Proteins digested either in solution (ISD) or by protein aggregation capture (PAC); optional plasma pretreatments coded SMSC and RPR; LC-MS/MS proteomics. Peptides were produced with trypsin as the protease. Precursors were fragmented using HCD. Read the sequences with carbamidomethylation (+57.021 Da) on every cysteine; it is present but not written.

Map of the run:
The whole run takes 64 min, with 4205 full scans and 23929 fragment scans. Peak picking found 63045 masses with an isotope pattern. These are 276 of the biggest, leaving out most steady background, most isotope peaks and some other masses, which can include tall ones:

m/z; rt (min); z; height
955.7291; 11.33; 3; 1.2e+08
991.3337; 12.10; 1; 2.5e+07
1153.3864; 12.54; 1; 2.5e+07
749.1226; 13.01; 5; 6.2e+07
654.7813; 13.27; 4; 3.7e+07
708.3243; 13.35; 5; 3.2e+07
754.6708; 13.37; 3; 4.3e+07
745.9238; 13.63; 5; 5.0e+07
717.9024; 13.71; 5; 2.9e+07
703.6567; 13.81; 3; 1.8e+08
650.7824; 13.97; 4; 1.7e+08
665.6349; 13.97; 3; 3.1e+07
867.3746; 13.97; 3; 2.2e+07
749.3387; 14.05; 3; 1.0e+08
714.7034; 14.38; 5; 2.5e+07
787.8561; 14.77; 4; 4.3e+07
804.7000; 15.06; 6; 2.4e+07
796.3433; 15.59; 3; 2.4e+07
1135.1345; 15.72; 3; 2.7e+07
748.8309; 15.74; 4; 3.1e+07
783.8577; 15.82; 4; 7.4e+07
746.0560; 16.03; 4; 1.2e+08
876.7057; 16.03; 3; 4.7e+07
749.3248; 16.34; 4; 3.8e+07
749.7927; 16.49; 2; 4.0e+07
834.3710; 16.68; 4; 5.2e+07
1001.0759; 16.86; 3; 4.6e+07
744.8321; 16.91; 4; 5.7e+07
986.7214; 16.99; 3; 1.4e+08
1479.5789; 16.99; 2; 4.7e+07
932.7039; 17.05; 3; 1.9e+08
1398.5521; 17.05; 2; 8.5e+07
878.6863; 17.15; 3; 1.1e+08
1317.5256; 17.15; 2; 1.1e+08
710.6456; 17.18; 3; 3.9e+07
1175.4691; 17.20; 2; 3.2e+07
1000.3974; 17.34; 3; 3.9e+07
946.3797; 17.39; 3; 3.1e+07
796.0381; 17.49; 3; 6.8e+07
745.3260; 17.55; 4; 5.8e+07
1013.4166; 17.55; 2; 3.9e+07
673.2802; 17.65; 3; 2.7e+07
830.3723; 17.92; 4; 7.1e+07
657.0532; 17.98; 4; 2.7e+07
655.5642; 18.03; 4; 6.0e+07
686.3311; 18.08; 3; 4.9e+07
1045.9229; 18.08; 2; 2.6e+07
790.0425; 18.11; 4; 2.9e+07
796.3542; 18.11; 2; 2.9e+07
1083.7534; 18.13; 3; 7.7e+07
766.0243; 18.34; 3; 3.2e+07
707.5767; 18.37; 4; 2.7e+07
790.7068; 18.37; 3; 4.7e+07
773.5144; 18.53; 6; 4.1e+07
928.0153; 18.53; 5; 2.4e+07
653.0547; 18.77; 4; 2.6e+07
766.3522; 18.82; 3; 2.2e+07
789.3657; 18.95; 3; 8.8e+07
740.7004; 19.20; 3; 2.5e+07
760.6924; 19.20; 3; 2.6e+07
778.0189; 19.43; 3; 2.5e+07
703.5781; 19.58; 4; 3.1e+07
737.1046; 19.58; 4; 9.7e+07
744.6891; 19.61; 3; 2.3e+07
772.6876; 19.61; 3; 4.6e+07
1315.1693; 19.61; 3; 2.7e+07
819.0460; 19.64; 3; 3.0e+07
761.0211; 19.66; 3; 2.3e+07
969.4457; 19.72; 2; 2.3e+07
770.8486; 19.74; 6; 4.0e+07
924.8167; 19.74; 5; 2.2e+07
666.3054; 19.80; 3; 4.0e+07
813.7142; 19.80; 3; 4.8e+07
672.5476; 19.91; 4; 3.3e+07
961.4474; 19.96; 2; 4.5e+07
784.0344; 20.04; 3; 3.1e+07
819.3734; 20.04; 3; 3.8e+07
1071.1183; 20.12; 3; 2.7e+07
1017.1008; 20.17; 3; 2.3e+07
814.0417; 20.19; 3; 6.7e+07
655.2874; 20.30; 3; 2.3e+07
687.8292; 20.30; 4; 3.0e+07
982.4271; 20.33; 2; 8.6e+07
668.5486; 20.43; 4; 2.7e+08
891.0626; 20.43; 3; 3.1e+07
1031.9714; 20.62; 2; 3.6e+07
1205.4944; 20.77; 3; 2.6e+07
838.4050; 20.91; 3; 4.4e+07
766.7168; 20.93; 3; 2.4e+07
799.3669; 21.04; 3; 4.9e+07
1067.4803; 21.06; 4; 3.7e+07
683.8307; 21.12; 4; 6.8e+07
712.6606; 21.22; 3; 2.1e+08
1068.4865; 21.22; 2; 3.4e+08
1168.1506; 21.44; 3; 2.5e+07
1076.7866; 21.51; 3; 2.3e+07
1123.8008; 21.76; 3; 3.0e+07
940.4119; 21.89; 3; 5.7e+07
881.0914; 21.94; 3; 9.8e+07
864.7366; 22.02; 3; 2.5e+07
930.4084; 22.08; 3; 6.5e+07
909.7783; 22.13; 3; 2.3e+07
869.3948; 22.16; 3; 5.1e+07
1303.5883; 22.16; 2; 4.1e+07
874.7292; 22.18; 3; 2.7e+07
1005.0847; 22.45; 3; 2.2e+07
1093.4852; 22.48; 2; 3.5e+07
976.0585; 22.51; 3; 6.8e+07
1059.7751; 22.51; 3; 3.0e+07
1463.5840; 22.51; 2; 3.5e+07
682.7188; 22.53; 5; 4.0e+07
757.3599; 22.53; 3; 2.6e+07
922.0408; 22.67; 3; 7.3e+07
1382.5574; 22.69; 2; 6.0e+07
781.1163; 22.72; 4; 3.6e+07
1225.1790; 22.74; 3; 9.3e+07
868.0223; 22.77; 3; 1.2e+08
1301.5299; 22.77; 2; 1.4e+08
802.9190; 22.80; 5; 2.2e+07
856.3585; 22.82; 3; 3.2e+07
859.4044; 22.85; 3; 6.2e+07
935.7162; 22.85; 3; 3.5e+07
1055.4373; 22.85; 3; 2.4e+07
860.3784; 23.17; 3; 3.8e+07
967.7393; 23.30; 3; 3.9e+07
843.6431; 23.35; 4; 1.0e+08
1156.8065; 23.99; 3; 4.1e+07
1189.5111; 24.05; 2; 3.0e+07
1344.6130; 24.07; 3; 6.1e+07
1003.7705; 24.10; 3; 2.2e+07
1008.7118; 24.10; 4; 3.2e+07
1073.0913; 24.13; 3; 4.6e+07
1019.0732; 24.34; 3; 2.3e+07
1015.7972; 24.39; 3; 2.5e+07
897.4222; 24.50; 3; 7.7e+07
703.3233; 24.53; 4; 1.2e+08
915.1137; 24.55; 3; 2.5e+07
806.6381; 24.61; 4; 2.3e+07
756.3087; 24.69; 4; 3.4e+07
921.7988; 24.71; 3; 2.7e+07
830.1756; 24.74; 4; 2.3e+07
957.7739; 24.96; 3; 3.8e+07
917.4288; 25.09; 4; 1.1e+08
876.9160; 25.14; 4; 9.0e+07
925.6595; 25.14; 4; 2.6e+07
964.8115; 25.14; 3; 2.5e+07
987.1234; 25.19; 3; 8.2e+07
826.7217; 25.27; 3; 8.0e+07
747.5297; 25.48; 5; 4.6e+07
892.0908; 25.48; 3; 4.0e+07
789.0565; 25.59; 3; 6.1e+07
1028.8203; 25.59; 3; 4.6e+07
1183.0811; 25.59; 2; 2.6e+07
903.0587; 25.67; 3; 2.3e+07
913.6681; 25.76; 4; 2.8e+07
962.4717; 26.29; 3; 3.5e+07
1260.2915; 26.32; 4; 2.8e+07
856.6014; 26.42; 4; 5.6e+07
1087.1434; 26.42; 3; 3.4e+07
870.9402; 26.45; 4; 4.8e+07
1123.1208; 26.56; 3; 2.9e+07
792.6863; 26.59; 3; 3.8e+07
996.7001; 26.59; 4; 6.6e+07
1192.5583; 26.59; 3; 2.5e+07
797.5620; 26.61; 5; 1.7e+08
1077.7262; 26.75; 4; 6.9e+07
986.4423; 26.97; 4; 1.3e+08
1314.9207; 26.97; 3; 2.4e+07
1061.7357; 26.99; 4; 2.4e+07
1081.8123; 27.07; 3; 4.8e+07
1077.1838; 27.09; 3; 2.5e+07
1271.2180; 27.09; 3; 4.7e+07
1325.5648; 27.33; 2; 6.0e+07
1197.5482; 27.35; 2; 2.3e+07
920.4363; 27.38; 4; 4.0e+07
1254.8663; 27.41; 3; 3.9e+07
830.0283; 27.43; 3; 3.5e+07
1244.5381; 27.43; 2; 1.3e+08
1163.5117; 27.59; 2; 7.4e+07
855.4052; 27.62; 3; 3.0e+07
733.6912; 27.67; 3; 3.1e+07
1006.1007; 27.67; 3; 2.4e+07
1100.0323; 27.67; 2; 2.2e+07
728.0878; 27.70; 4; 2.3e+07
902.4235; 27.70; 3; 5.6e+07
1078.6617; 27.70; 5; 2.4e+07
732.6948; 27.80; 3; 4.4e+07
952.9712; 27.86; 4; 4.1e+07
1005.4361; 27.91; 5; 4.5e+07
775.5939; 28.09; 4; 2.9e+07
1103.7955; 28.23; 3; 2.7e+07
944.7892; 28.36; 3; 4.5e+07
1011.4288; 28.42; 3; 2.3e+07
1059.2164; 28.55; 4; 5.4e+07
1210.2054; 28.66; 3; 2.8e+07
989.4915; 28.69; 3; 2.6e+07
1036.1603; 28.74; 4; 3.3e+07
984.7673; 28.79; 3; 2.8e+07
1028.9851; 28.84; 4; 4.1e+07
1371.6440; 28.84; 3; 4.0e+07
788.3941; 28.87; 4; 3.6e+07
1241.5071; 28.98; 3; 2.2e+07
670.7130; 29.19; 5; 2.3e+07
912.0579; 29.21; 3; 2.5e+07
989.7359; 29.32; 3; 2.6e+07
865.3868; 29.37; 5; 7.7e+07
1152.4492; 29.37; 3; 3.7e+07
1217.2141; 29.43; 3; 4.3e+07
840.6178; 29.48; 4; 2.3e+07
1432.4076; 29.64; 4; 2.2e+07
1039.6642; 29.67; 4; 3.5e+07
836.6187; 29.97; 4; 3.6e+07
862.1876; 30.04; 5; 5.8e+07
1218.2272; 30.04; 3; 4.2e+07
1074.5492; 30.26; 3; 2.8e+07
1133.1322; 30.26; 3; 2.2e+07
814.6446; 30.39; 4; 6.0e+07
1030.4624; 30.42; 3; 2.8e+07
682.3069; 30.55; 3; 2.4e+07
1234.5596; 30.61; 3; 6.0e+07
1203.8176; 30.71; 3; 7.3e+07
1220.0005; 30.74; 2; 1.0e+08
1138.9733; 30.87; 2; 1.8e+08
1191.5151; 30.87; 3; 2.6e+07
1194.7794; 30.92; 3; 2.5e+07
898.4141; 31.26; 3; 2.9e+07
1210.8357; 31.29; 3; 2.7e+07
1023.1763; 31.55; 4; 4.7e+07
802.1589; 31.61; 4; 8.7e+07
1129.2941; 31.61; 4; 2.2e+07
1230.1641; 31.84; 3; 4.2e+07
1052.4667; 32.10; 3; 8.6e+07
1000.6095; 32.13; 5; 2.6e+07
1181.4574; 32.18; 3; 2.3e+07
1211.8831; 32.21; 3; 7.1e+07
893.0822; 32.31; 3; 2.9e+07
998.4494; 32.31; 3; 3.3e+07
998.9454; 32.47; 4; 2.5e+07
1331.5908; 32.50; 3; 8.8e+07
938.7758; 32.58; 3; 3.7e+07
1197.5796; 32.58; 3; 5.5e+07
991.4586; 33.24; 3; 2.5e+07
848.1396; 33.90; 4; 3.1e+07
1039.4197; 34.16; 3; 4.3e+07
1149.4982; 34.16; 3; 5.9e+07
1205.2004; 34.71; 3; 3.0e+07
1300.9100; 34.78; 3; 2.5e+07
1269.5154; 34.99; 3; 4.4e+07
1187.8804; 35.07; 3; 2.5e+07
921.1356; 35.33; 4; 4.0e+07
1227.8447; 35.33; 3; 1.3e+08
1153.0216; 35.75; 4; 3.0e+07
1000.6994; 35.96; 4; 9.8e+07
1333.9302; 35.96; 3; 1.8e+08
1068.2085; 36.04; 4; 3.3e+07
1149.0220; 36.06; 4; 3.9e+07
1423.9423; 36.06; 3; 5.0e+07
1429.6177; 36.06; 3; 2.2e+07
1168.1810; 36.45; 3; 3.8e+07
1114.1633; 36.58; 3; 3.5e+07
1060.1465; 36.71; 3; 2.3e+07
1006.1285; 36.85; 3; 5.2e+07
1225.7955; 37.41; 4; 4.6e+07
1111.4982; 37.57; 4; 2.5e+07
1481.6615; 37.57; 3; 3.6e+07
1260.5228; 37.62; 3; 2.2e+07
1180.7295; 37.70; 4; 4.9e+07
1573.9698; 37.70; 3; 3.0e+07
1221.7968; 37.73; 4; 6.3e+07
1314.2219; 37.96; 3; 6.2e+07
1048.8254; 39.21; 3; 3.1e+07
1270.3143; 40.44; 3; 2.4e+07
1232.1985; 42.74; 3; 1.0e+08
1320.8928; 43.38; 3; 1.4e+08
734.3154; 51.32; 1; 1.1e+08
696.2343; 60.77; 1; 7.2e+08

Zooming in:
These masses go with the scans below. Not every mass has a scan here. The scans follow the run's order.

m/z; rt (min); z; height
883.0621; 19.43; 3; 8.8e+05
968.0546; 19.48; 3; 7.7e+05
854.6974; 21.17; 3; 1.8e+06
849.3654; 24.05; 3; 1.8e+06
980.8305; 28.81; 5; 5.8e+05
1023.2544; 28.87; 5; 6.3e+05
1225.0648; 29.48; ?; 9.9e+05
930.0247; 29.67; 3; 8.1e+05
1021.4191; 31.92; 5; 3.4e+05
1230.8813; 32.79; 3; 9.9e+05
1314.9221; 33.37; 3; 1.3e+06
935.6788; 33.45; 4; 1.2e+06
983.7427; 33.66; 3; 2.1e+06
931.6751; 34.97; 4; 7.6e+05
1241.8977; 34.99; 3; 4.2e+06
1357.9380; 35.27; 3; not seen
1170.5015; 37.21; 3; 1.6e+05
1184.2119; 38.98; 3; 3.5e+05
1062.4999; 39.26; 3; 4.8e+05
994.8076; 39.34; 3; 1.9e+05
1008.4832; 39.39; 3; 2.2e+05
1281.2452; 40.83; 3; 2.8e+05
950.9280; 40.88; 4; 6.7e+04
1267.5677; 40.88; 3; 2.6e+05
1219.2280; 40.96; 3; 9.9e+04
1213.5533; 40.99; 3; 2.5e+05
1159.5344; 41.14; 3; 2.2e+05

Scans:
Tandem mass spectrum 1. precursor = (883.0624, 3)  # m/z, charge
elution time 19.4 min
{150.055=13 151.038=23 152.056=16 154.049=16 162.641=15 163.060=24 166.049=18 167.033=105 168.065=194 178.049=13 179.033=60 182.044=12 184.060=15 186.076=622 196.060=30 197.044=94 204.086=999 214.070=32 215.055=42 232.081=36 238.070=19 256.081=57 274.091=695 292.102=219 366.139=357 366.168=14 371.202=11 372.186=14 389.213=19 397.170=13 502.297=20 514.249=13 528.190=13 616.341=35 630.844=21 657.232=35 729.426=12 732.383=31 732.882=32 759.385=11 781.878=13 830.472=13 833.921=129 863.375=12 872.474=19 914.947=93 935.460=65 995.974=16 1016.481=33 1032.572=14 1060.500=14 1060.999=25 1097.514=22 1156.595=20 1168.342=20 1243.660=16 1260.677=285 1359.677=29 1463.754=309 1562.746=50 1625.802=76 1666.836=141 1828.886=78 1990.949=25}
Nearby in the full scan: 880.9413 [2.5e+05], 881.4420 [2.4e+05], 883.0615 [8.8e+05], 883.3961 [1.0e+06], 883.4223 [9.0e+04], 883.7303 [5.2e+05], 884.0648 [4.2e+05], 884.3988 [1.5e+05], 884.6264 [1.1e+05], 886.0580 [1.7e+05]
Putative IDs:
1. VETTTLNIQNK and O-linked sugar of composition HexNAc3Hex3NeuAc1 (+1386.492 Da), position not fixed by the fragments (prob. 0.90)
Annotation: y3 +QNK = 389.21, y4 +I = 502.30, y5 +N = 616.34, y6 +L = 729.43, y7 +T = 830.47, y9 +TT = 1032.57, b7 = 759.39, b8 +I = 872.47, y3-H2O = 371.20, y3-NH3 = 372.19, b5-H2O = 514.25, HexNAc-2H2O oxonium = 168.07, HexNAc-H2O oxonium = 186.08, HexNAc oxonium = 204.09, NeuAc-H2O oxonium = 274.09, NeuAc oxonium = 292.10, HexHexNAc oxonium = 366.14, Hex2HexNAc oxonium = 528.19, Y0++ = 630.84, HexHexNAcNeuAc oxonium = 657.23, Y1++ = 732.38, Y0 = 1260.68, Y1 = 1463.75, Y1++ M+1 = 732.88

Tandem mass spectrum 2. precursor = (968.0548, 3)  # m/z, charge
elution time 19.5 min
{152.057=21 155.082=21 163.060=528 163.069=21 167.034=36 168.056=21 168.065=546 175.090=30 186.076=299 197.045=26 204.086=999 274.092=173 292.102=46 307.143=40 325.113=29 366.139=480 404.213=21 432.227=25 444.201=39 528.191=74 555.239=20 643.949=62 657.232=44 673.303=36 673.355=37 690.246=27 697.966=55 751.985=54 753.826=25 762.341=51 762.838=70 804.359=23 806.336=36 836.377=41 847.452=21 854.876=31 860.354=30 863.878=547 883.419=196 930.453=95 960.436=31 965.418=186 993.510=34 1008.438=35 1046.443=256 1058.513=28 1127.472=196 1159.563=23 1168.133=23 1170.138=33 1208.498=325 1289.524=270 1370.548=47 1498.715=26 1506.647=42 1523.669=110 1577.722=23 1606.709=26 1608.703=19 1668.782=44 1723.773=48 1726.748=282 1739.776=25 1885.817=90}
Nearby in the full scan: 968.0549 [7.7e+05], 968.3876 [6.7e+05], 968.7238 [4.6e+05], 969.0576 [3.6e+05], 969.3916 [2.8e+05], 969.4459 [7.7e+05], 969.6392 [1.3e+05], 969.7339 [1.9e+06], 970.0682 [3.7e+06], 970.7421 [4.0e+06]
Putative IDs:
1. AMSGINNYTQHCK with an N-glycan of about 1378 Da, composition not settled (prob. 0.90)
Annotation: y2 +CK = 307.14, y3 +H = 444.20, y5 +TQ = 673.30, y6 +Y = 836.38, y4-NH3 = 555.24, y8-H2O = 1046.44, a2 = 175.09, HexNAc-2H2O oxonium = 168.07, HexNAc-H2O oxonium = 186.08, HexNAc oxonium = 204.09, HexHexNAc oxonium = 366.14, Hex2HexNAc oxonium = 528.19, Y2+++ = 643.95, Y3+++ = 697.97, Y4+++ = 751.99, Y0++ = 762.34, Y1++ = 863.88, Y2++ = 965.42, Y4++ = 1127.47, Y5++ = 1208.50, Y0 = 1523.67, Y1 = 1726.75, Y0++ M+1 = 762.84

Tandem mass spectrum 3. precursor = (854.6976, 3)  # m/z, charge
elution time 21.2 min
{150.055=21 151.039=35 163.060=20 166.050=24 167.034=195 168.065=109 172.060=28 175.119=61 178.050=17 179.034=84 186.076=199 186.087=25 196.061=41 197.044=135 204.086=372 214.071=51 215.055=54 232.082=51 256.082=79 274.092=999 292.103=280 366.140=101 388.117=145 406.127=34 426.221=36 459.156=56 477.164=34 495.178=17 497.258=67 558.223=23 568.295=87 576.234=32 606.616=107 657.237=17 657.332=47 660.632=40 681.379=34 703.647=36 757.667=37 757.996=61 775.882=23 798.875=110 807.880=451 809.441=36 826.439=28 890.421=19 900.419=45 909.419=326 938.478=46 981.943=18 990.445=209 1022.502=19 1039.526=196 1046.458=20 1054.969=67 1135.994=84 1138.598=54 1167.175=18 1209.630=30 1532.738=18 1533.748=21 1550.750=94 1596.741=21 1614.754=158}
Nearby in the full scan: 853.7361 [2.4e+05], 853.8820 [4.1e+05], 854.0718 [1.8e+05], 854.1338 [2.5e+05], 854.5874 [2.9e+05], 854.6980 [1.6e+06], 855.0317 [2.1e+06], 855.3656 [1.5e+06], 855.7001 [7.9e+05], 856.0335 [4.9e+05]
Putative IDs:
1. EEM(+15.99)AVT(+947.32)EQLAAGGHR (prob. 0.90)
Annotation: y1 +R = 175.12, y4 +GGH = 426.22, y5 +A = 497.26, y6 +A = 568.30, y7 +L = 681.38, y8 +Q = 809.44, y9 +E = 938.48, y10 +T = 1039.53, y11 +V = 1138.60, y12 +A = 1209.63, b3 +EEM(+15.99) = 406.13, b4 +A = 477.16, b5 +V = 576.23, y10-NH3 = 1022.50, b3-H2O = 388.12, b4-H2O = 459.16, b5-H2O = 558.22, HexNAc-2H2O oxonium = 168.07, HexNAc-H2O oxonium = 186.08, HexNAc oxonium = 204.09, NeuAc-H2O oxonium = 274.09, NeuAc oxonium = 292.10, HexHexNAc oxonium = 366.14, Y1+++ = 606.62, HexHexNAcNeuAc oxonium = 657.24, Y0++ = 807.88, Y1++ = 909.42, Y0 = 1614.75, int(AGG) = 186.09

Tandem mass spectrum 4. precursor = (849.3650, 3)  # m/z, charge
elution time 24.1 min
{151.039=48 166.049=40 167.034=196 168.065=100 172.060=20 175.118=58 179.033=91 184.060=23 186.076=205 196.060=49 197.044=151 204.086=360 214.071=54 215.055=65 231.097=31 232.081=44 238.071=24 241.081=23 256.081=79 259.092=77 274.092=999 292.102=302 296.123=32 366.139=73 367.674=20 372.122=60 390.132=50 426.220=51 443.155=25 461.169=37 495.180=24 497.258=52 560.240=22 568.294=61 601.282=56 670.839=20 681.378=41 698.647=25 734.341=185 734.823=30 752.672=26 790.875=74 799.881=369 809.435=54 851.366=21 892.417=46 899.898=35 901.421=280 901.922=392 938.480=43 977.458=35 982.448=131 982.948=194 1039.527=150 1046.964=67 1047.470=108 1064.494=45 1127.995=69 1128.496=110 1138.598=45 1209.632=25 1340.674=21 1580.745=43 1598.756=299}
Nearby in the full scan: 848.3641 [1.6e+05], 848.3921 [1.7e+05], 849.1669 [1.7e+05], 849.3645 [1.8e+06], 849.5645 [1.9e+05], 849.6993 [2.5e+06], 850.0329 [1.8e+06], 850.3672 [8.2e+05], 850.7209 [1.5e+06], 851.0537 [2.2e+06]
Putative IDs:
1. EEMAVT(+947.32)EQLAAGGHR (prob. 0.90)
Annotation: y1 +R = 175.12, y4 +GGH = 426.22, y5 +A = 497.26, y6 +A = 568.29, y7 +L = 681.38, y8 +Q = 809.44, y9 +E = 938.48, y10 +T = 1039.53, y11 +V = 1138.60, y12 +A = 1209.63, y13 +M = 1340.67, y13++ = 670.84, b2 +EE = 259.09, b3 +M = 390.13, b4 +A = 461.17, b5 +V = 560.24, b2-H2O = 241.08, b3-H2O = 372.12, b4-H2O = 443.16, a2 = 231.10, HexNAc-2H2O oxonium = 168.07, HexNAc-H2O oxonium = 186.08, HexNAc oxonium = 204.09, NeuAc-H2O oxonium = 274.09, NeuAc oxonium = 292.10, HexHexNAc oxonium = 366.14, Y1+++ = 601.28, Y0++ = 799.88, Y1++ = 901.42, Y0 = 1598.76, Y1++ M+1 = 901.92

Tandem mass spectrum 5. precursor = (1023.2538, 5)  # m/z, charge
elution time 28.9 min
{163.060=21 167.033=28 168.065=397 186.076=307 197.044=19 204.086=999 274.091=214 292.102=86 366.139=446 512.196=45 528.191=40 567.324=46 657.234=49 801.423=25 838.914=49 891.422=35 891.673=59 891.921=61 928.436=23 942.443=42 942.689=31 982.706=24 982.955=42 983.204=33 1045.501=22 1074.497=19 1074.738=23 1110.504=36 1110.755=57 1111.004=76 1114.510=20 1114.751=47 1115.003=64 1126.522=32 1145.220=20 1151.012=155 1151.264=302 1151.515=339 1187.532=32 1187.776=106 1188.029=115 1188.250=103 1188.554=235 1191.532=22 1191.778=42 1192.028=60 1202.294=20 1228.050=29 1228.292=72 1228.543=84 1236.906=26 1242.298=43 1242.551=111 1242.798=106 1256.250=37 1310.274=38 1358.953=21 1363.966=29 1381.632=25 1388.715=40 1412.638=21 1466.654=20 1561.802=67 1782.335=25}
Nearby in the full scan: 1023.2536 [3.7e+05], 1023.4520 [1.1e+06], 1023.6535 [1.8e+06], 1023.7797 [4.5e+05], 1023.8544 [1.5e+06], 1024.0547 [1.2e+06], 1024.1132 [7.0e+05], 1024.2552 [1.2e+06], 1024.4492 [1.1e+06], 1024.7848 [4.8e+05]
Putative IDs: no confident match

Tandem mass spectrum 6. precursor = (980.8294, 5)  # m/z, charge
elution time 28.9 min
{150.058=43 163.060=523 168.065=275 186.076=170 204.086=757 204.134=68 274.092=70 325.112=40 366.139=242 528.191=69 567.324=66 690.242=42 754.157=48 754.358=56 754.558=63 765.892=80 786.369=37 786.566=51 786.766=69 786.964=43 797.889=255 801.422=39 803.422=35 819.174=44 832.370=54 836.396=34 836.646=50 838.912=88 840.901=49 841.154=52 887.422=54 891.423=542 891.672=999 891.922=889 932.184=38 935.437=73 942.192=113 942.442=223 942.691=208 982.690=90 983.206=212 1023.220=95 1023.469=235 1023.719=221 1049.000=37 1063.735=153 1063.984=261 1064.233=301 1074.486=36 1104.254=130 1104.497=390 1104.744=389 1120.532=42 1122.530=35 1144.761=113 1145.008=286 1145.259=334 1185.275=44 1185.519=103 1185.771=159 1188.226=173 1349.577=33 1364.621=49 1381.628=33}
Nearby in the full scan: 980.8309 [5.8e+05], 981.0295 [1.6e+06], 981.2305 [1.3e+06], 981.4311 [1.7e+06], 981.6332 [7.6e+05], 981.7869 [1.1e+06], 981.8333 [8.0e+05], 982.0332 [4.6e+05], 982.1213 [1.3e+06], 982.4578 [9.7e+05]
Putative IDs: none found

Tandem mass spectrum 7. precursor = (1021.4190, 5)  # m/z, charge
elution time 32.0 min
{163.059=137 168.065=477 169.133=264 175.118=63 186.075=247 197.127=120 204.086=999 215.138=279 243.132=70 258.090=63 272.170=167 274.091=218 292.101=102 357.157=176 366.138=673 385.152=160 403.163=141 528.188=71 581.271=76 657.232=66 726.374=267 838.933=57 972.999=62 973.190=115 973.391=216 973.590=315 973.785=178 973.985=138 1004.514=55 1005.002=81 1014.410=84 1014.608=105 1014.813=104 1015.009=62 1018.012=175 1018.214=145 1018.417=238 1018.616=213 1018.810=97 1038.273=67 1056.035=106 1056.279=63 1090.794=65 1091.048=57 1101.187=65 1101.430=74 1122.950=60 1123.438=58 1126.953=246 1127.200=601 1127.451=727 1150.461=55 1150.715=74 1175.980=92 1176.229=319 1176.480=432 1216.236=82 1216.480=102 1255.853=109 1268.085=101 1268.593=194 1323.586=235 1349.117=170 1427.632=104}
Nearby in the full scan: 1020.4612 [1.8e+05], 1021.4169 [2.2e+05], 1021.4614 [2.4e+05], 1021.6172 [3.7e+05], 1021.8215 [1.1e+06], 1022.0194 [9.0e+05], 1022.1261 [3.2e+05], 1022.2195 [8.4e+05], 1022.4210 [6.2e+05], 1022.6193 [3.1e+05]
Putative IDs: unknown

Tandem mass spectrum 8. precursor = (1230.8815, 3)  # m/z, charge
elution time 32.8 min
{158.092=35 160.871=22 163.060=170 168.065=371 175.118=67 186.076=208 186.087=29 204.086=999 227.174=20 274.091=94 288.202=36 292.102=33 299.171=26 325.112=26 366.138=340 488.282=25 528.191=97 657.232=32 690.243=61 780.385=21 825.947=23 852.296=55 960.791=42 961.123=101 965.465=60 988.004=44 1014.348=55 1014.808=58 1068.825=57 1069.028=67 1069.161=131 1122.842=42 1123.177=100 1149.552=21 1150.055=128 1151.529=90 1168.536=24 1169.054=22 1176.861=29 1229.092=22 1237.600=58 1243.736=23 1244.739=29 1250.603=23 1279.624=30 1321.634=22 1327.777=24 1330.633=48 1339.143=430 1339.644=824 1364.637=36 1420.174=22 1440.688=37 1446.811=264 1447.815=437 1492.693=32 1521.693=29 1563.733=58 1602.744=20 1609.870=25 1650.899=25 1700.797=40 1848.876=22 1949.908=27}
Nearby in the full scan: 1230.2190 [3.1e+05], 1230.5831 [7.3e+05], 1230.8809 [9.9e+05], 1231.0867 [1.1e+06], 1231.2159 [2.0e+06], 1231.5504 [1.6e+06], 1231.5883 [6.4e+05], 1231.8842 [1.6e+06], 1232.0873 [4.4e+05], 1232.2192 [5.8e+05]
Putative IDs:
1. NALNLTFHAQNVGEGGAYEAELR with an N-glycan of about 1216 Da, composition not settled (prob. 0.90)
Annotation: y1 +R = 175.12, y2 +L = 288.20, y4 +AE = 488.28, y6 +YE = 780.39, y9 +GGA = 965.47, y11 +GE = 1151.53, y12 +V = 1250.60, y13 +N = 1364.64, y14 +Q = 1492.69, y15 +A = 1563.73, y16 +H = 1700.80, b2 +NA = 186.09, b3 +L = 299.17, a2 = 158.09, HexNAc-2H2O oxonium = 168.07, HexNAc-H2O oxonium = 186.08, HexNAc oxonium = 204.09, HexHexNAc oxonium = 366.14, Hex2HexNAc oxonium = 528.19, Y2+++ = 960.79, Y3+++ = 1014.81, Y4+++ = 1068.83, Y5+++ = 1122.84, Y0++ = 1237.60, Y1++ = 1339.14, Y2++ = 1440.69, Y4++ = 1602.74, Y2+++ M+1 = 961.12, Y4+++ M+1 = 1069.16, Y5+++ M+1 = 1123.18, Y1++ M+1 = 1339.64

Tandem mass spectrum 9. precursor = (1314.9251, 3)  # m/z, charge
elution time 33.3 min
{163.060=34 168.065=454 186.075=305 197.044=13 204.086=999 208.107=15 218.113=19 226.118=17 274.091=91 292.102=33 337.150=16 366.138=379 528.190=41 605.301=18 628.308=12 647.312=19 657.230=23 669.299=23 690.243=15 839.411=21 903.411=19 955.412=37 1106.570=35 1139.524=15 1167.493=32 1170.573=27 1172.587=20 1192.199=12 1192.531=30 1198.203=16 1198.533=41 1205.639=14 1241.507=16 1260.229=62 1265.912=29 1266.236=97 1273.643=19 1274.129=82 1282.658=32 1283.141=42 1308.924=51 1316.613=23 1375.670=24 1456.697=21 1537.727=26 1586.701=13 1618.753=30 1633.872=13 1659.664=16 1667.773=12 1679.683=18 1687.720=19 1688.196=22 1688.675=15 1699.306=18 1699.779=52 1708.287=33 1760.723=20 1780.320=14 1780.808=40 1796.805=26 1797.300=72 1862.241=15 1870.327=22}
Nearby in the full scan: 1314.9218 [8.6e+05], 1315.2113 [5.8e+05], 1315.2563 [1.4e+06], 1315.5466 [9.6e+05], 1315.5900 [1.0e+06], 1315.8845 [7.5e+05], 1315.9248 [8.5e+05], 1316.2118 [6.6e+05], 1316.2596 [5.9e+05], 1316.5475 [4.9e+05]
Putative IDs: no reliable match

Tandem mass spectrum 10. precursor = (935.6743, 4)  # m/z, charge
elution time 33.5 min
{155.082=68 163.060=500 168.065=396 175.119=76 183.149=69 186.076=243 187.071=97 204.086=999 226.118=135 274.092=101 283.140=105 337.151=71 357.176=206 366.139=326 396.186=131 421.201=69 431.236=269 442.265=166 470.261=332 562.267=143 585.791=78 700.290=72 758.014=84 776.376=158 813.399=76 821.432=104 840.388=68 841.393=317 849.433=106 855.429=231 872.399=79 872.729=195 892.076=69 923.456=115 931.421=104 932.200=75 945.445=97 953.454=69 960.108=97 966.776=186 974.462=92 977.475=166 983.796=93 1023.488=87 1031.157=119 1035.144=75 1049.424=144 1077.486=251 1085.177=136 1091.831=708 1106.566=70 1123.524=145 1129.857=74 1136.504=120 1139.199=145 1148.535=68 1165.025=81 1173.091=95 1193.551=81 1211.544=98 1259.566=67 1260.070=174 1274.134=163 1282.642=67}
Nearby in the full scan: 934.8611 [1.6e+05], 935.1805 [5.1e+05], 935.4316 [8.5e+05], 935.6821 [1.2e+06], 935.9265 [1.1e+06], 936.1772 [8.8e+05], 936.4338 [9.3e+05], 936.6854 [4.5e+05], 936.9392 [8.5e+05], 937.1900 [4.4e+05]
Putative IDs:
1. QPQPN(+1378.48)VSELVVGPLPHPSYM(+15.99)R (prob. 0.90)
Annotation: y1 +R = 175.12, y10++ = 585.79, y15++ = 849.43, b2 +QP = 226.12, b3-NH3 = 337.15, HexNAc-2H2O oxonium = 168.07, HexNAc-H2O oxonium = 186.08, HexNAc oxonium = 204.09, HexHexNAc oxonium = 366.14, Y1+++ = 855.43, Y4+++ = 1031.16, Y5+++ = 1085.18, Y1++ = 1282.64

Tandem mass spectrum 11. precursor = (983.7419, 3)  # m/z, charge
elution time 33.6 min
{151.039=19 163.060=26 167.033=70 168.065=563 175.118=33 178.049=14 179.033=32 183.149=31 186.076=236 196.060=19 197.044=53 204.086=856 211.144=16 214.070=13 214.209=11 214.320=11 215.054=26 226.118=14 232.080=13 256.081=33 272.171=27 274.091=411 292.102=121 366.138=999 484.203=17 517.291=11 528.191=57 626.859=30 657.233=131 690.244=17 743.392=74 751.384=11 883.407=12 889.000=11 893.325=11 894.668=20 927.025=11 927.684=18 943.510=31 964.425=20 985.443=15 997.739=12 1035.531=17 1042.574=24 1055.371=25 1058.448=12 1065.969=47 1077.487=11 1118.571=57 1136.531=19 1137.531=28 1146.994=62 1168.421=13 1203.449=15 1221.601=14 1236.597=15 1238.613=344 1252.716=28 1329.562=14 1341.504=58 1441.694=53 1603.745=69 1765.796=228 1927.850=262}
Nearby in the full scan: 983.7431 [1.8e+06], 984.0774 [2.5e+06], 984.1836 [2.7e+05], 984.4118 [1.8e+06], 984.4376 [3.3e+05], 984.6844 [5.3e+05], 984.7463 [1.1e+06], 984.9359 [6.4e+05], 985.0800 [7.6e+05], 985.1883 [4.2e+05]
Putative IDs:
1. GN(+1913.68)LSFGWVR (prob. 0.90)
Annotation: y1 +R = 175.12, y4 +GWV = 517.29, y6 +SF = 751.38, HexNAc-2H2O oxonium = 168.07, HexNAc-H2O oxonium = 186.08, HexNAc oxonium = 204.09, NeuAc-H2O oxonium = 274.09, NeuAc oxonium = 292.10, HexHexNAc oxonium = 366.14, Hex2HexNAc oxonium = 528.19, HexHexNAcNeuAc oxonium = 657.23, Y4++ = 883.41, Y5++ = 964.43, Y0 = 1035.53, Y1 = 1238.61, Y2 = 1441.69, Y3 = 1603.75, Y4 = 1765.80, Y5 = 1927.85

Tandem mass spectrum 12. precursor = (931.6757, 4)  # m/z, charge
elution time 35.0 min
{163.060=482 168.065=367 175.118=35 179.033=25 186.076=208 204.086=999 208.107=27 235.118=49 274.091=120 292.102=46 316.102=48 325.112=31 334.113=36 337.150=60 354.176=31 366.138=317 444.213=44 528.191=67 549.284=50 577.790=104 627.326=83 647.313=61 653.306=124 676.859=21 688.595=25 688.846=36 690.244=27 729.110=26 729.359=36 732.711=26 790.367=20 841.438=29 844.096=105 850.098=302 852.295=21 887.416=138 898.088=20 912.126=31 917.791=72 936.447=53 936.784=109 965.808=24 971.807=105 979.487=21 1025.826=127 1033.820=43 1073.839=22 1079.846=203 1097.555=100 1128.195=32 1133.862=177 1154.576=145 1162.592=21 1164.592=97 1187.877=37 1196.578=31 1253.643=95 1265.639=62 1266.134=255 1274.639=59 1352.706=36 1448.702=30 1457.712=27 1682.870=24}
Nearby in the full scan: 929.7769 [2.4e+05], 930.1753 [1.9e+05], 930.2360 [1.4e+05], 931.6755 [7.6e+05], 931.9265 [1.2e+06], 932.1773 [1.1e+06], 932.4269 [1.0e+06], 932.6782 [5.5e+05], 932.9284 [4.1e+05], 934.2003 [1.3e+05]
Putative IDs:
1. QPQPNVSELVVGPLPHPSYMR with an N-glycan of about 1378 Da, composition not settled (prob. 0.90)
Annotation: y1 +R = 175.12, y5 = 653.31, y6 +H = 790.37, y7 +P = 887.42, y7++ = 444.21, y9 +PL = 1097.56, y9++ = 549.28, y10 +G = 1154.58, y10++ = 577.79, y11 +V = 1253.64, y11++ = 627.33, y12 +V = 1352.71, y12++ = 676.86, y15++ +SEL = 841.44, b3 +QPQ = 354.18, b2-H2O = 208.11, b3-NH3 = 337.15, b6-NH3 = 647.31, HexNAc-2H2O oxonium = 168.07, HexNAc-H2O oxonium = 186.08, HexNAc oxonium = 204.09, HexHexNAc oxonium = 366.14, Hex2HexNAc oxonium = 528.19, Y2++++ = 688.60, Y3++++ = 729.11, Y1+++ = 850.10, Y2+++ = 917.79, Y3+++ = 971.81, Y4+++ = 1025.83, Y5+++ = 1079.85, Y1++ = 1274.64, int(PH) = 235.12, Y2++++ M+1 = 688.85, Y3++++ M+1 = 729.36

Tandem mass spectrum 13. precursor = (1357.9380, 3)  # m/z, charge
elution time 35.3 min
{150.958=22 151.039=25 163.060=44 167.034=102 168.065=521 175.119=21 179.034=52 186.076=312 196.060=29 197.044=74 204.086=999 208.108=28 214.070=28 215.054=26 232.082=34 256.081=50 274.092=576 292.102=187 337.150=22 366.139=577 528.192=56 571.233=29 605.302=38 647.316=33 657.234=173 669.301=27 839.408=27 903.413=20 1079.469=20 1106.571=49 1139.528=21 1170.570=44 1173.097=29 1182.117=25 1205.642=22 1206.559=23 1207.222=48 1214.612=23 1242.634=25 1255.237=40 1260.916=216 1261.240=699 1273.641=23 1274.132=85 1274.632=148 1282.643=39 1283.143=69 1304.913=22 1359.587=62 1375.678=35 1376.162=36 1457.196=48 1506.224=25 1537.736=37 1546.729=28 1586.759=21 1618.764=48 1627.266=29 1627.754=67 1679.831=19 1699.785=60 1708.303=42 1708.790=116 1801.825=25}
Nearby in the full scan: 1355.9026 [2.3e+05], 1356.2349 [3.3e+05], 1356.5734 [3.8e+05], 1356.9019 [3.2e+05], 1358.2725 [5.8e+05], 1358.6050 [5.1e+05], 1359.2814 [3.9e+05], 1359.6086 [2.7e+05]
Putative IDs:
1. QPQPNVSELVVGPLPHPSYM(+15.99)R with an N-glycan of about 1711 Da, composition not settled (prob. 0.90)
Annotation: y1 +R = 175.12, y5 = 669.30, y7 +PH = 903.41, y10 +GPL = 1170.57, y5-CH4SO = 605.30, y10-CH4SO = 1106.57, y11-CH4SO = 1205.64, y15-H2O = 1679.83, b2-H2O = 208.11, b3-NH3 = 337.15, b6-NH3 = 647.32, HexNAc-2H2O oxonium = 168.07, HexNAc-H2O oxonium = 186.08, HexNAc oxonium = 204.09, NeuAc-H2O oxonium = 274.09, NeuAc oxonium = 292.10, HexHexNAc oxonium = 366.14, Hex2HexNAc oxonium = 528.19, HexHexNAcNeuAc oxonium = 657.23, Y1++ = 1282.64, Y5++ = 1627.27, Y1++ M+1 = 1283.14, Y5++ M+1 = 1627.75

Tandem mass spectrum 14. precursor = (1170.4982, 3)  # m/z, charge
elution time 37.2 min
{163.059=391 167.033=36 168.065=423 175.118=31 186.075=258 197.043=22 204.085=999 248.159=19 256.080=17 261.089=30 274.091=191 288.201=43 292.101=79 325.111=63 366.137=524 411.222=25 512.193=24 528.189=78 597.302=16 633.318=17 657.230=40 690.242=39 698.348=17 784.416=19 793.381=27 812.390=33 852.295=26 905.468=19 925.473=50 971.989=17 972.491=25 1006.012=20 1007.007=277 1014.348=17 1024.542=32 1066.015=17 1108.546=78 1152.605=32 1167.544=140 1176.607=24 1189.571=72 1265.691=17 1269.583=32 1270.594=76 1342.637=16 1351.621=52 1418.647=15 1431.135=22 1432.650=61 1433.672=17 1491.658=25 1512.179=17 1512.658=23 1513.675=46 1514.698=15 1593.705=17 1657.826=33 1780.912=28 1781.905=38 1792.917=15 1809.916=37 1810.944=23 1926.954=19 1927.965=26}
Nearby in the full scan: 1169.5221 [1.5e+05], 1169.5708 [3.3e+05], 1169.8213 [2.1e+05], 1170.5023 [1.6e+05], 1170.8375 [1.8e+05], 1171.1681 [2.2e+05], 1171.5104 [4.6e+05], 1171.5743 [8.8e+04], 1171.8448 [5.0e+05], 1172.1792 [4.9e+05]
Putative IDs:
1. MEMPSTPQQLQNLTEDIR with an N-glycan of about 1378 Da, composition not settled (prob. 0.90)
Annotation: y1 +R = 175.12, y2 +I = 288.20, y5 +TED = 633.32, b2 +ME = 261.09, HexNAc-2H2O oxonium = 168.07, HexNAc-H2O oxonium = 186.08, HexNAc oxonium = 204.09, HexHexNAc oxonium = 366.14, Hex2HexNAc oxonium = 528.19, Y0++ = 1066.02, Y1++ = 1167.54, Y4++ = 1431.14, Y5++ = 1512.18

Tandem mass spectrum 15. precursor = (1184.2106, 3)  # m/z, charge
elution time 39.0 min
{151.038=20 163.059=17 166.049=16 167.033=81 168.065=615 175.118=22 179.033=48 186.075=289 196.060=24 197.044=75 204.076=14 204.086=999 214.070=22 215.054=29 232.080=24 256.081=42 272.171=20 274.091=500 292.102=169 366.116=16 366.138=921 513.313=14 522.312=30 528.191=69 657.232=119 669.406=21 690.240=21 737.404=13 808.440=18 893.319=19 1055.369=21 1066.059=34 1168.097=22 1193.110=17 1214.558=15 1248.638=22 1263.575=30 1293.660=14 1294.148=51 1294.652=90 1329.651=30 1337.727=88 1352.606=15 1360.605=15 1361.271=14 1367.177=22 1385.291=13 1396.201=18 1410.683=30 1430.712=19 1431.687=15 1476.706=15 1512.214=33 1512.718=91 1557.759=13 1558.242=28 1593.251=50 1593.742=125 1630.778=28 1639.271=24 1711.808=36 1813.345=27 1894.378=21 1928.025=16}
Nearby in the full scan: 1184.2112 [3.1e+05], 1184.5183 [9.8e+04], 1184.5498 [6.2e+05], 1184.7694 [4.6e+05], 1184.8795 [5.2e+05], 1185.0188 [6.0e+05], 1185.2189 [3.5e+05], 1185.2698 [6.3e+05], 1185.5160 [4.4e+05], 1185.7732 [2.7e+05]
Putative IDs:
1. LNYSLPTGQWVGVQLPR with an N-glycan of about 1623 Da, composition not settled (prob. 0.90)
Annotation: y1 +R = 175.12, y2 +P = 272.17, y4 +QL = 513.31, y6 +GV = 669.41, y12 = 1337.73, HexNAc-2H2O oxonium = 168.07, HexNAc-H2O oxonium = 186.08, HexNAc oxonium = 204.09, HexHexNAc oxonium = 366.14, Hex2HexNAc oxonium = 528.19, Y1++ = 1066.06, Y4++ = 1329.65, Y5++ = 1410.68, Y0 = 1928.03

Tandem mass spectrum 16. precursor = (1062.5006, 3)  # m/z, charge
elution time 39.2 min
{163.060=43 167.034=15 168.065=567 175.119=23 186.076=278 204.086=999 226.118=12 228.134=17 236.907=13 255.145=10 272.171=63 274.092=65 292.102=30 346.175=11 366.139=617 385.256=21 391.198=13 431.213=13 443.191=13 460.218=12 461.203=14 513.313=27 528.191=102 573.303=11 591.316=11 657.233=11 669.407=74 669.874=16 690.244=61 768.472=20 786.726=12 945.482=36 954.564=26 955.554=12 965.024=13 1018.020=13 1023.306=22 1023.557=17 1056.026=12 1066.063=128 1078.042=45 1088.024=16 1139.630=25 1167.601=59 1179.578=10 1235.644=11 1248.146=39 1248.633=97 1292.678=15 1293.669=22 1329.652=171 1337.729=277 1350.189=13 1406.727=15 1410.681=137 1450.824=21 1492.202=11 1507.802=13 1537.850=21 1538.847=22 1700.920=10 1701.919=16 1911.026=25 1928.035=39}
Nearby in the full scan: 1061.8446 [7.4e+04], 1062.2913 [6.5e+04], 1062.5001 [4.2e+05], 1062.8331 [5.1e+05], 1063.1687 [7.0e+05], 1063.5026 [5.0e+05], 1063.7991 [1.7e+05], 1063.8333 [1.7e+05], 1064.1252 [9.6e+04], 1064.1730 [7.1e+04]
Putative IDs:
1. LNYSLPTGQWVGVQLPR carrying about 1257 Da of N-glycan of unsettled composition (prob. 0.90)
Annotation: y1 +R = 175.12, y2 +P = 272.17, y3 +L = 385.26, y4 +Q = 513.31, y6 +GV = 669.41, y7 +V = 768.47, y10 +GQW = 1139.63, y12 +PT = 1337.73, y13 +L = 1450.82, y14 +S = 1537.85, y15 +Y = 1700.92, b2 +LN = 228.13, b3 +Y = 391.20, b5 +SL = 591.32, y2-NH3 = 255.15, b4-H2O = 460.22, b4-NH3 = 461.20, b5-H2O = 573.30, HexNAc-2H2O oxonium = 168.07, HexNAc-H2O oxonium = 186.08, HexNAc oxonium = 204.09, HexHexNAc oxonium = 366.14, Hex2HexNAc oxonium = 528.19, Y1++ = 1066.06, Y2++ = 1167.60, Y3++ = 1248.63, Y4++ = 1329.65, Y5++ = 1410.68, Y0 = 1928.04, y14 M+1 = 1538.85, y15 M+1 = 1701.92

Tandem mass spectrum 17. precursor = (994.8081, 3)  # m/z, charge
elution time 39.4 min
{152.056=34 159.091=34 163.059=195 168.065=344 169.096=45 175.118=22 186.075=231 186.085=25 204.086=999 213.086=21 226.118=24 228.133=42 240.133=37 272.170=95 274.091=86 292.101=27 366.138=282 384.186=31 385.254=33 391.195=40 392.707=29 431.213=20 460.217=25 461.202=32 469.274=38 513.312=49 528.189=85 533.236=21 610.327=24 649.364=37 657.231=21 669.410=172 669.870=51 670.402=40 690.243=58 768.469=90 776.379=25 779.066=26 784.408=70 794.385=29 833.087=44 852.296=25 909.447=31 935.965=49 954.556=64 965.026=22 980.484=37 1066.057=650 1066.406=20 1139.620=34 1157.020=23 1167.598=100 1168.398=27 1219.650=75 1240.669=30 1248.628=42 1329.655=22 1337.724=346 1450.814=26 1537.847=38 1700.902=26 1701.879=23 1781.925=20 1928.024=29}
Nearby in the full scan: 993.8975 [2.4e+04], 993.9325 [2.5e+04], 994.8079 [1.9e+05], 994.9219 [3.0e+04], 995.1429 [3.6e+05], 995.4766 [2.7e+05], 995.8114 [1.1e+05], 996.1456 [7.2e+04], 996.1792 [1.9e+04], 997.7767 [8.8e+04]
Putative IDs:
1. LNYSLPTGQWVGVQLPR with an N-glycan of about 1054 Da, composition not settled (prob. 0.90)
Annotation: y1 +R = 175.12, y2 +P = 272.17, y3 +L = 385.25, y4 +Q = 513.31, y7 +VGV = 768.47, y8 +W = 954.56, y10 +GQ = 1139.62, y11 +T = 1240.67, y12 +P = 1337.72, y13 +L = 1450.81, y14 +S = 1537.85, y15 +Y = 1700.90, b2 +LN = 228.13, b3 +Y = 391.20, b4-H2O = 460.22, b4-NH3 = 461.20, HexNAc-2H2O oxonium = 168.07, HexNAc-H2O oxonium = 186.08, HexNAc oxonium = 204.09, HexHexNAc oxonium = 366.14, Hex2HexNAc oxonium = 528.19, Y1++ = 1066.06, Y2++ = 1167.60, Y3++ = 1248.63, Y4++ = 1329.66, Y0 = 1928.02, int(GQ) = 186.09, int(PTGQ) = 384.19, imm W = 159.09

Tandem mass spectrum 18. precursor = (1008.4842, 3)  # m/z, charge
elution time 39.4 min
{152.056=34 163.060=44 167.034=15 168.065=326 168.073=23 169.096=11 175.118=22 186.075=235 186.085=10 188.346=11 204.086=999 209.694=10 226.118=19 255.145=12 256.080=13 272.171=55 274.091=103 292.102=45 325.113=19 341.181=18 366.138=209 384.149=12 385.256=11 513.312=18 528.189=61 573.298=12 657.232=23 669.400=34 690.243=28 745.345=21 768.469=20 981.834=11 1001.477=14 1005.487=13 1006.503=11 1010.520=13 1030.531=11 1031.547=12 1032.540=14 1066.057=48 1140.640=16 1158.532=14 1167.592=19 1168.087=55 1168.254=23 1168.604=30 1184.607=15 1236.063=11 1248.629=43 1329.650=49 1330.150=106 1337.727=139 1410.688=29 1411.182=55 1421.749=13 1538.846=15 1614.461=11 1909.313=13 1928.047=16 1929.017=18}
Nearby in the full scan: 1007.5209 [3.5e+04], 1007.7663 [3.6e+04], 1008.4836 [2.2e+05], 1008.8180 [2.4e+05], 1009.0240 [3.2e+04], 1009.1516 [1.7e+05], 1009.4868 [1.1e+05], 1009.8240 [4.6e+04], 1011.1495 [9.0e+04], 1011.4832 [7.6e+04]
Putative IDs:
1. LNYSLPTGQWVGVQLPR, glycosylated (about 1095 Da of glycan, composition uncertain) (prob. 0.90)
Annotation: y1 +R = 175.12, y2 +P = 272.17, y3 +L = 385.26, y4 +Q = 513.31, y6 +GV = 669.40, y7 +V = 768.47, y12 = 1337.73, y2-NH3 = 255.15, b5-H2O = 573.30, HexNAc-2H2O oxonium = 168.07, HexNAc-H2O oxonium = 186.08, HexNAc oxonium = 204.09, HexHexNAc oxonium = 366.14, Hex2HexNAc oxonium = 528.19, Y1++ = 1066.06, Y2++ = 1167.59, Y3++ = 1248.63, Y4++ = 1329.65, Y5++ = 1410.69, Y0 = 1928.05, int(GQ) = 186.09, Y4++ M+1 = 1330.15, Y5++ M+1 = 1411.18

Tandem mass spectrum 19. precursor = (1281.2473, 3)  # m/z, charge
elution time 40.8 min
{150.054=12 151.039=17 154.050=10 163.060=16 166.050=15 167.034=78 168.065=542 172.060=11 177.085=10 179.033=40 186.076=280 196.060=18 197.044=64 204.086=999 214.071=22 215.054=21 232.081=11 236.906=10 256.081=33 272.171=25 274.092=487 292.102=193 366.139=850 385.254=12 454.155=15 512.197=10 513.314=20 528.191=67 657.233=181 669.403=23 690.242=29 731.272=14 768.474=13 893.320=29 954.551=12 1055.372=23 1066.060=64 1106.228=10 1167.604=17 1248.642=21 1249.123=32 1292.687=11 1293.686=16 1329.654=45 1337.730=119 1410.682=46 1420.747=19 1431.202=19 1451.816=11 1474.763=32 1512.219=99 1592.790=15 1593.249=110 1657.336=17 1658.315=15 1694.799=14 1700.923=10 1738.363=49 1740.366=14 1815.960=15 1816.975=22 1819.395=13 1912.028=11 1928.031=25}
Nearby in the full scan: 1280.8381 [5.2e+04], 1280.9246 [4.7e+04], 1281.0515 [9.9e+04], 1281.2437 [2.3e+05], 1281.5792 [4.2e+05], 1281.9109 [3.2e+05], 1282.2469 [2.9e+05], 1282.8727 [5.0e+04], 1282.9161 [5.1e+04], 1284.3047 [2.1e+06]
Putative IDs:
1. LNYSLPTGQWVGVQLPR with an N-glycan of about 1914 Da, composition not settled (prob. 0.90)
Annotation: y2 +PR = 272.17, y3 +L = 385.25, y4 +Q = 513.31, y6 +GV = 669.40, y7 +V = 768.47, y8 +W = 954.55, y12 = 1337.73, y15 +YSL = 1700.92, HexNAc-2H2O oxonium = 168.07, HexNAc-H2O oxonium = 186.08, HexNAc oxonium = 204.09, NeuAc-H2O oxonium = 274.09, NeuAc oxonium = 292.10, HexHexNAc oxonium = 366.14, Hex2HexNAc oxonium = 528.19, HexHexNAcNeuAc oxonium = 657.23, Y1++ = 1066.06, Y2++ = 1167.60, Y4++ = 1329.65, Y5++ = 1410.68, Y0 = 1928.03

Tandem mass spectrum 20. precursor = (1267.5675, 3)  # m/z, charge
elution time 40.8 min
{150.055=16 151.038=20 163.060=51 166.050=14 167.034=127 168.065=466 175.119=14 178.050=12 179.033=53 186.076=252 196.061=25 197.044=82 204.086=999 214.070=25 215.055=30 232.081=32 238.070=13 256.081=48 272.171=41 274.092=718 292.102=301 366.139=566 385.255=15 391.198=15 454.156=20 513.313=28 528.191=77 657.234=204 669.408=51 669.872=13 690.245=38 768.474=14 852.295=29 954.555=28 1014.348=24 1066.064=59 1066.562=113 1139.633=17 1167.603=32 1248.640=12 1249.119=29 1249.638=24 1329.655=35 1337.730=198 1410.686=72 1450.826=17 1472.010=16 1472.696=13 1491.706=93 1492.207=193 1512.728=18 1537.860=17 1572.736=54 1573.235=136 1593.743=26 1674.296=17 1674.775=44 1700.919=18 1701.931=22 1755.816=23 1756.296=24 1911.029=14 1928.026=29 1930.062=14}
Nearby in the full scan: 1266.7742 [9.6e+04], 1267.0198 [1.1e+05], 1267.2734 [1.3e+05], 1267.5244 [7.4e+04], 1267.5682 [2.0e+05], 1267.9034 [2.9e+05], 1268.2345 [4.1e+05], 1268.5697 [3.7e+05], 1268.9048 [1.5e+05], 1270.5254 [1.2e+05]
Putative IDs:
1. LNYSLPTGQWVGVQLPR with an N-glycan of about 1873 Da, composition not settled (prob. 0.90)
Annotation: y1 +R = 175.12, y2 +P = 272.17, y3 +L = 385.26, y4 +Q = 513.31, y6 +GV = 669.41, y7 +V = 768.47, y8 +W = 954.56, y10 +GQ = 1139.63, y12 +PT = 1337.73, y13 +L = 1450.83, y14 +S = 1537.86, y15 +Y = 1700.92, b3 +LNY = 391.20, HexNAc-2H2O oxonium = 168.07, HexNAc-H2O oxonium = 186.08, HexNAc oxonium = 204.09, NeuAc-H2O oxonium = 274.09, NeuAc oxonium = 292.10, HexHexNAc oxonium = 366.14, Hex2HexNAc oxonium = 528.19, HexHexNAcNeuAc oxonium = 657.23, Y1++ = 1066.06, Y2++ = 1167.60, Y3++ = 1248.64, Y4++ = 1329.66, Y5++ = 1410.69, Y0 = 1928.03, Y1++ M+1 = 1066.56, y15 M+1 = 1701.93

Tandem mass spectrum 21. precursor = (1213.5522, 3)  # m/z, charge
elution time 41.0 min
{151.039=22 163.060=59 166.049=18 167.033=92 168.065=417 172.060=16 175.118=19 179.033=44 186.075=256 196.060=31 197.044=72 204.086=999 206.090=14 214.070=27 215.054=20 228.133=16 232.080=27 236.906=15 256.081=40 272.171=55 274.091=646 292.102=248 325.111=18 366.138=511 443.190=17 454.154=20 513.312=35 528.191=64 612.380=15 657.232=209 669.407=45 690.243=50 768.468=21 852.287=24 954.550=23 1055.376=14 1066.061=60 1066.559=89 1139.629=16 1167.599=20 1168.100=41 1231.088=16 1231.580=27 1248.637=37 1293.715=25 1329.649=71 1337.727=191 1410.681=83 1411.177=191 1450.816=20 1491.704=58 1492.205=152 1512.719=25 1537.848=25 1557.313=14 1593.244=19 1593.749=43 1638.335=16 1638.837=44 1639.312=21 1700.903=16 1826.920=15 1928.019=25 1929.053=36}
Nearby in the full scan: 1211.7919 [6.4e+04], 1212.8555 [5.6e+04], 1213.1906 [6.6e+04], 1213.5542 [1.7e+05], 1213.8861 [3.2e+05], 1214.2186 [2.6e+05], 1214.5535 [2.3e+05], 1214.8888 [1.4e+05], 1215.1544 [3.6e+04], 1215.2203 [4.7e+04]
Putative IDs:
1. LN(+1710.60)YSLPTGQWVGVQLPR (prob. 0.90)
Annotation: y1 +R = 175.12, y2 +P = 272.17, y4 +QL = 513.31, y5 +V = 612.38, y6 +G = 669.41, y7 +V = 768.47, y8 +W = 954.55, y10 +GQ = 1139.63, y12 +PT = 1337.73, y13 +L = 1450.82, y14 +S = 1537.85, y15 +Y = 1700.90, b2 +LN = 228.13, HexNAc-2H2O oxonium = 168.07, HexNAc-H2O oxonium = 186.08, HexNAc oxonium = 204.09, NeuAc-H2O oxonium = 274.09, NeuAc oxonium = 292.10, HexHexNAc oxonium = 366.14, Hex2HexNAc oxonium = 528.19, HexHexNAcNeuAc oxonium = 657.23, Y1++ = 1066.06, Y2++ = 1167.60, Y4++ = 1329.65, Y5++ = 1410.68, Y0 = 1928.02, Y1++ M+1 = 1066.56, Y2++ M+1 = 1168.10, Y5++ M+1 = 1411.18

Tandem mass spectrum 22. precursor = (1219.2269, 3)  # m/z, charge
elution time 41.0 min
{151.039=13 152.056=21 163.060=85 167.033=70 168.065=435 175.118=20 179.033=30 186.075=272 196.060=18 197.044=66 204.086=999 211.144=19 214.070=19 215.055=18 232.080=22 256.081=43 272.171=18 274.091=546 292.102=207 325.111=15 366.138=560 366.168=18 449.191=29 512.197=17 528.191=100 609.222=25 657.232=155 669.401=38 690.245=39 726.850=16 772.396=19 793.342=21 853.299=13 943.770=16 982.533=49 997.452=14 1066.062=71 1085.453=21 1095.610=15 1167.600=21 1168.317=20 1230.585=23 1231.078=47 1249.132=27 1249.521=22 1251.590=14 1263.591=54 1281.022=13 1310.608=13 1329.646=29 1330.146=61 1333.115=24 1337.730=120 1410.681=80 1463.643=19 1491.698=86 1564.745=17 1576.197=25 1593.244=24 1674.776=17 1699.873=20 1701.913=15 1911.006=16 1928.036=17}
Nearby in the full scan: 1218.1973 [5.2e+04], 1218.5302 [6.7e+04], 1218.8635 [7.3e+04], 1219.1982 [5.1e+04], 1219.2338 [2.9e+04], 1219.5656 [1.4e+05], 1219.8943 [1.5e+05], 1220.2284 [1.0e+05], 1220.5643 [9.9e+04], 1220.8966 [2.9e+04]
Putative IDs:
1. LNYSLPTGQWVGVQLPR with an N-glycan of about 1728 Da, composition not settled (prob. 0.90)
Annotation: y1 +R = 175.12, y2 +P = 272.17, y6 = 669.40, y12 = 1337.73, b7-NH3 = 772.40, HexNAc-2H2O oxonium = 168.07, HexNAc-H2O oxonium = 186.08, HexNAc oxonium = 204.09, HexHexNAc oxonium = 366.14, HexHexNAcFuc oxonium = 512.20, Hex2HexNAc oxonium = 528.19, Y1++ = 1066.06, Y2++ = 1167.60, Y4++ = 1329.65, Y5++ = 1410.68, Y0 = 1928.04, int(LP) = 211.14, Y4++ M+1 = 1330.15

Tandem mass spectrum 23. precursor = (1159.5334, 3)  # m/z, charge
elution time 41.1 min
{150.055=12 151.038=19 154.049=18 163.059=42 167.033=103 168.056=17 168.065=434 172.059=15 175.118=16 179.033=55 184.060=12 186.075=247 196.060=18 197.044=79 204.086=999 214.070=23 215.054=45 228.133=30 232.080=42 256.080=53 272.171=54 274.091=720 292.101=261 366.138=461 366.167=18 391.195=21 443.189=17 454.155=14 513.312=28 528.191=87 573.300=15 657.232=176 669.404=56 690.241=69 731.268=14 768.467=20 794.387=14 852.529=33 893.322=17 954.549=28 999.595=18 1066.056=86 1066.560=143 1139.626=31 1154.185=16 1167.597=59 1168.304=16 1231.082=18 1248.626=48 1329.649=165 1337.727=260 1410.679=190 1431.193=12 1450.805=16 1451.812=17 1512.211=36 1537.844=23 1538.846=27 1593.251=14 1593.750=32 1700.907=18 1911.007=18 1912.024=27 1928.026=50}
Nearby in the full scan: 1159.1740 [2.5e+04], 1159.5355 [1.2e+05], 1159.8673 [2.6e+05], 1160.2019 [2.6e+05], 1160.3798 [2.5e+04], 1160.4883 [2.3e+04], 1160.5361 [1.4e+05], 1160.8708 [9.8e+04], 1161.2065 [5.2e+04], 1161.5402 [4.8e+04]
Putative IDs:
1. LN(+1548.54)YSLPTGQWVGVQLPR (prob. 0.90)
Annotation: y1 +R = 175.12, y2 +P = 272.17, y4 +QL = 513.31, y6 +GV = 669.40, y7 +V = 768.47, y8 +W = 954.55, y10 +GQ = 1139.63, y12 +PT = 1337.73, y13 +L = 1450.81, y14 +S = 1537.84, y15 +Y = 1700.91, b2 +LN = 228.13, b3 +Y = 391.20, b5-H2O = 573.30, HexNAc-2H2O oxonium = 168.07, HexNAc-H2O oxonium = 186.08, HexNAc oxonium = 204.09, NeuAc-H2O oxonium = 274.09, NeuAc oxonium = 292.10, HexHexNAc oxonium = 366.14, Hex2HexNAc oxonium = 528.19, HexHexNAcNeuAc oxonium = 657.23, Y1++ = 1066.06, Y2++ = 1167.60, Y3++ = 1248.63, Y4++ = 1329.65, Y5++ = 1410.68, Y0 = 1928.03, Y1++ M+1 = 1066.56, y13 M+1 = 1451.81, y14 M+1 = 1538.85

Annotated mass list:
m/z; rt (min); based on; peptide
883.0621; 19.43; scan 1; VETTTLNIQNK, carrying O-linked sugar of composition HexNAc3Hex3NeuAc1 (+1386.492 Da) at an undetermined site
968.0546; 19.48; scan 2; AMSGINNYTQHCK plus an N-glycan near 1378 Da; its composition is open
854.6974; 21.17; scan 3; EEM(+15.99)AVT(+947.32)EQLAAGGHR
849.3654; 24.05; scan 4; EEMAVT(+947.32)EQLAAGGHR
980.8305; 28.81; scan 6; unlabelled
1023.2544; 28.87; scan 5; unlabelled
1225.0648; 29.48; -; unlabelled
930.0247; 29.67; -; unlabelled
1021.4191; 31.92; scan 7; unlabelled
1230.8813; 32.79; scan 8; NALNLTFHAQNVGEGGAYEAELR, glycosylated (about 1216 Da of glycan, composition uncertain)
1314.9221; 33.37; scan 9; unlabelled
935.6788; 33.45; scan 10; QPQPN(+1378.48)VSELVVGPLPHPSYM(+15.99)R
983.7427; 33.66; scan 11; GN(+1913.68)LSFGWVR
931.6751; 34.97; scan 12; QPQPNVSELVVGPLPHPSYMR plus an N-glycan near 1378 Da; its composition is open
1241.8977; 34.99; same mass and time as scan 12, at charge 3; QPQPNVSELVVGPLPHPSYMR carrying about 1378 Da of N-glycan of unsettled composition
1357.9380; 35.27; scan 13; QPQPNVSELVVGPLPHPSYM(+15.99)R with an N-glycan of about 1711 Da, composition not settled
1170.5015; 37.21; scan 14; MEMPSTPQQLQNLTEDIR, glycosylated (about 1378 Da of glycan, composition uncertain)
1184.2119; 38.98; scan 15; LNYSLPTGQWVGVQLPR plus an N-glycan near 1623 Da; its composition is open
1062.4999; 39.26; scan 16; LNYSLPTGQWVGVQLPR with an N-glycan of about 1257 Da, composition not settled
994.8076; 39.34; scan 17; LNYSLPTGQWVGVQLPR carrying about 1054 Da of N-glycan of unsettled composition
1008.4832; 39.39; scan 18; LNYSLPTGQWVGVQLPR plus an N-glycan near 1095 Da; its composition is open
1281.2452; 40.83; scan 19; LNYSLPTGQWVGVQLPR, glycosylated (about 1914 Da of glycan, composition uncertain)
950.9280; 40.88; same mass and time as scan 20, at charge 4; LNYSLPTGQWVGVQLPR carrying about 1873 Da of N-glycan of unsettled composition
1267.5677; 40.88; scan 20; LNYSLPTGQWVGVQLPR, glycosylated (about 1873 Da of glycan, composition uncertain)
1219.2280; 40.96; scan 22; LNYSLPTGQWVGVQLPR plus an N-glycan near 1728 Da; its composition is open
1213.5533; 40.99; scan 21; LN(+1710.60)YSLPTGQWVGVQLPR
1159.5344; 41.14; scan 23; LN(+1548.54)YSLPTGQWVGVQLPR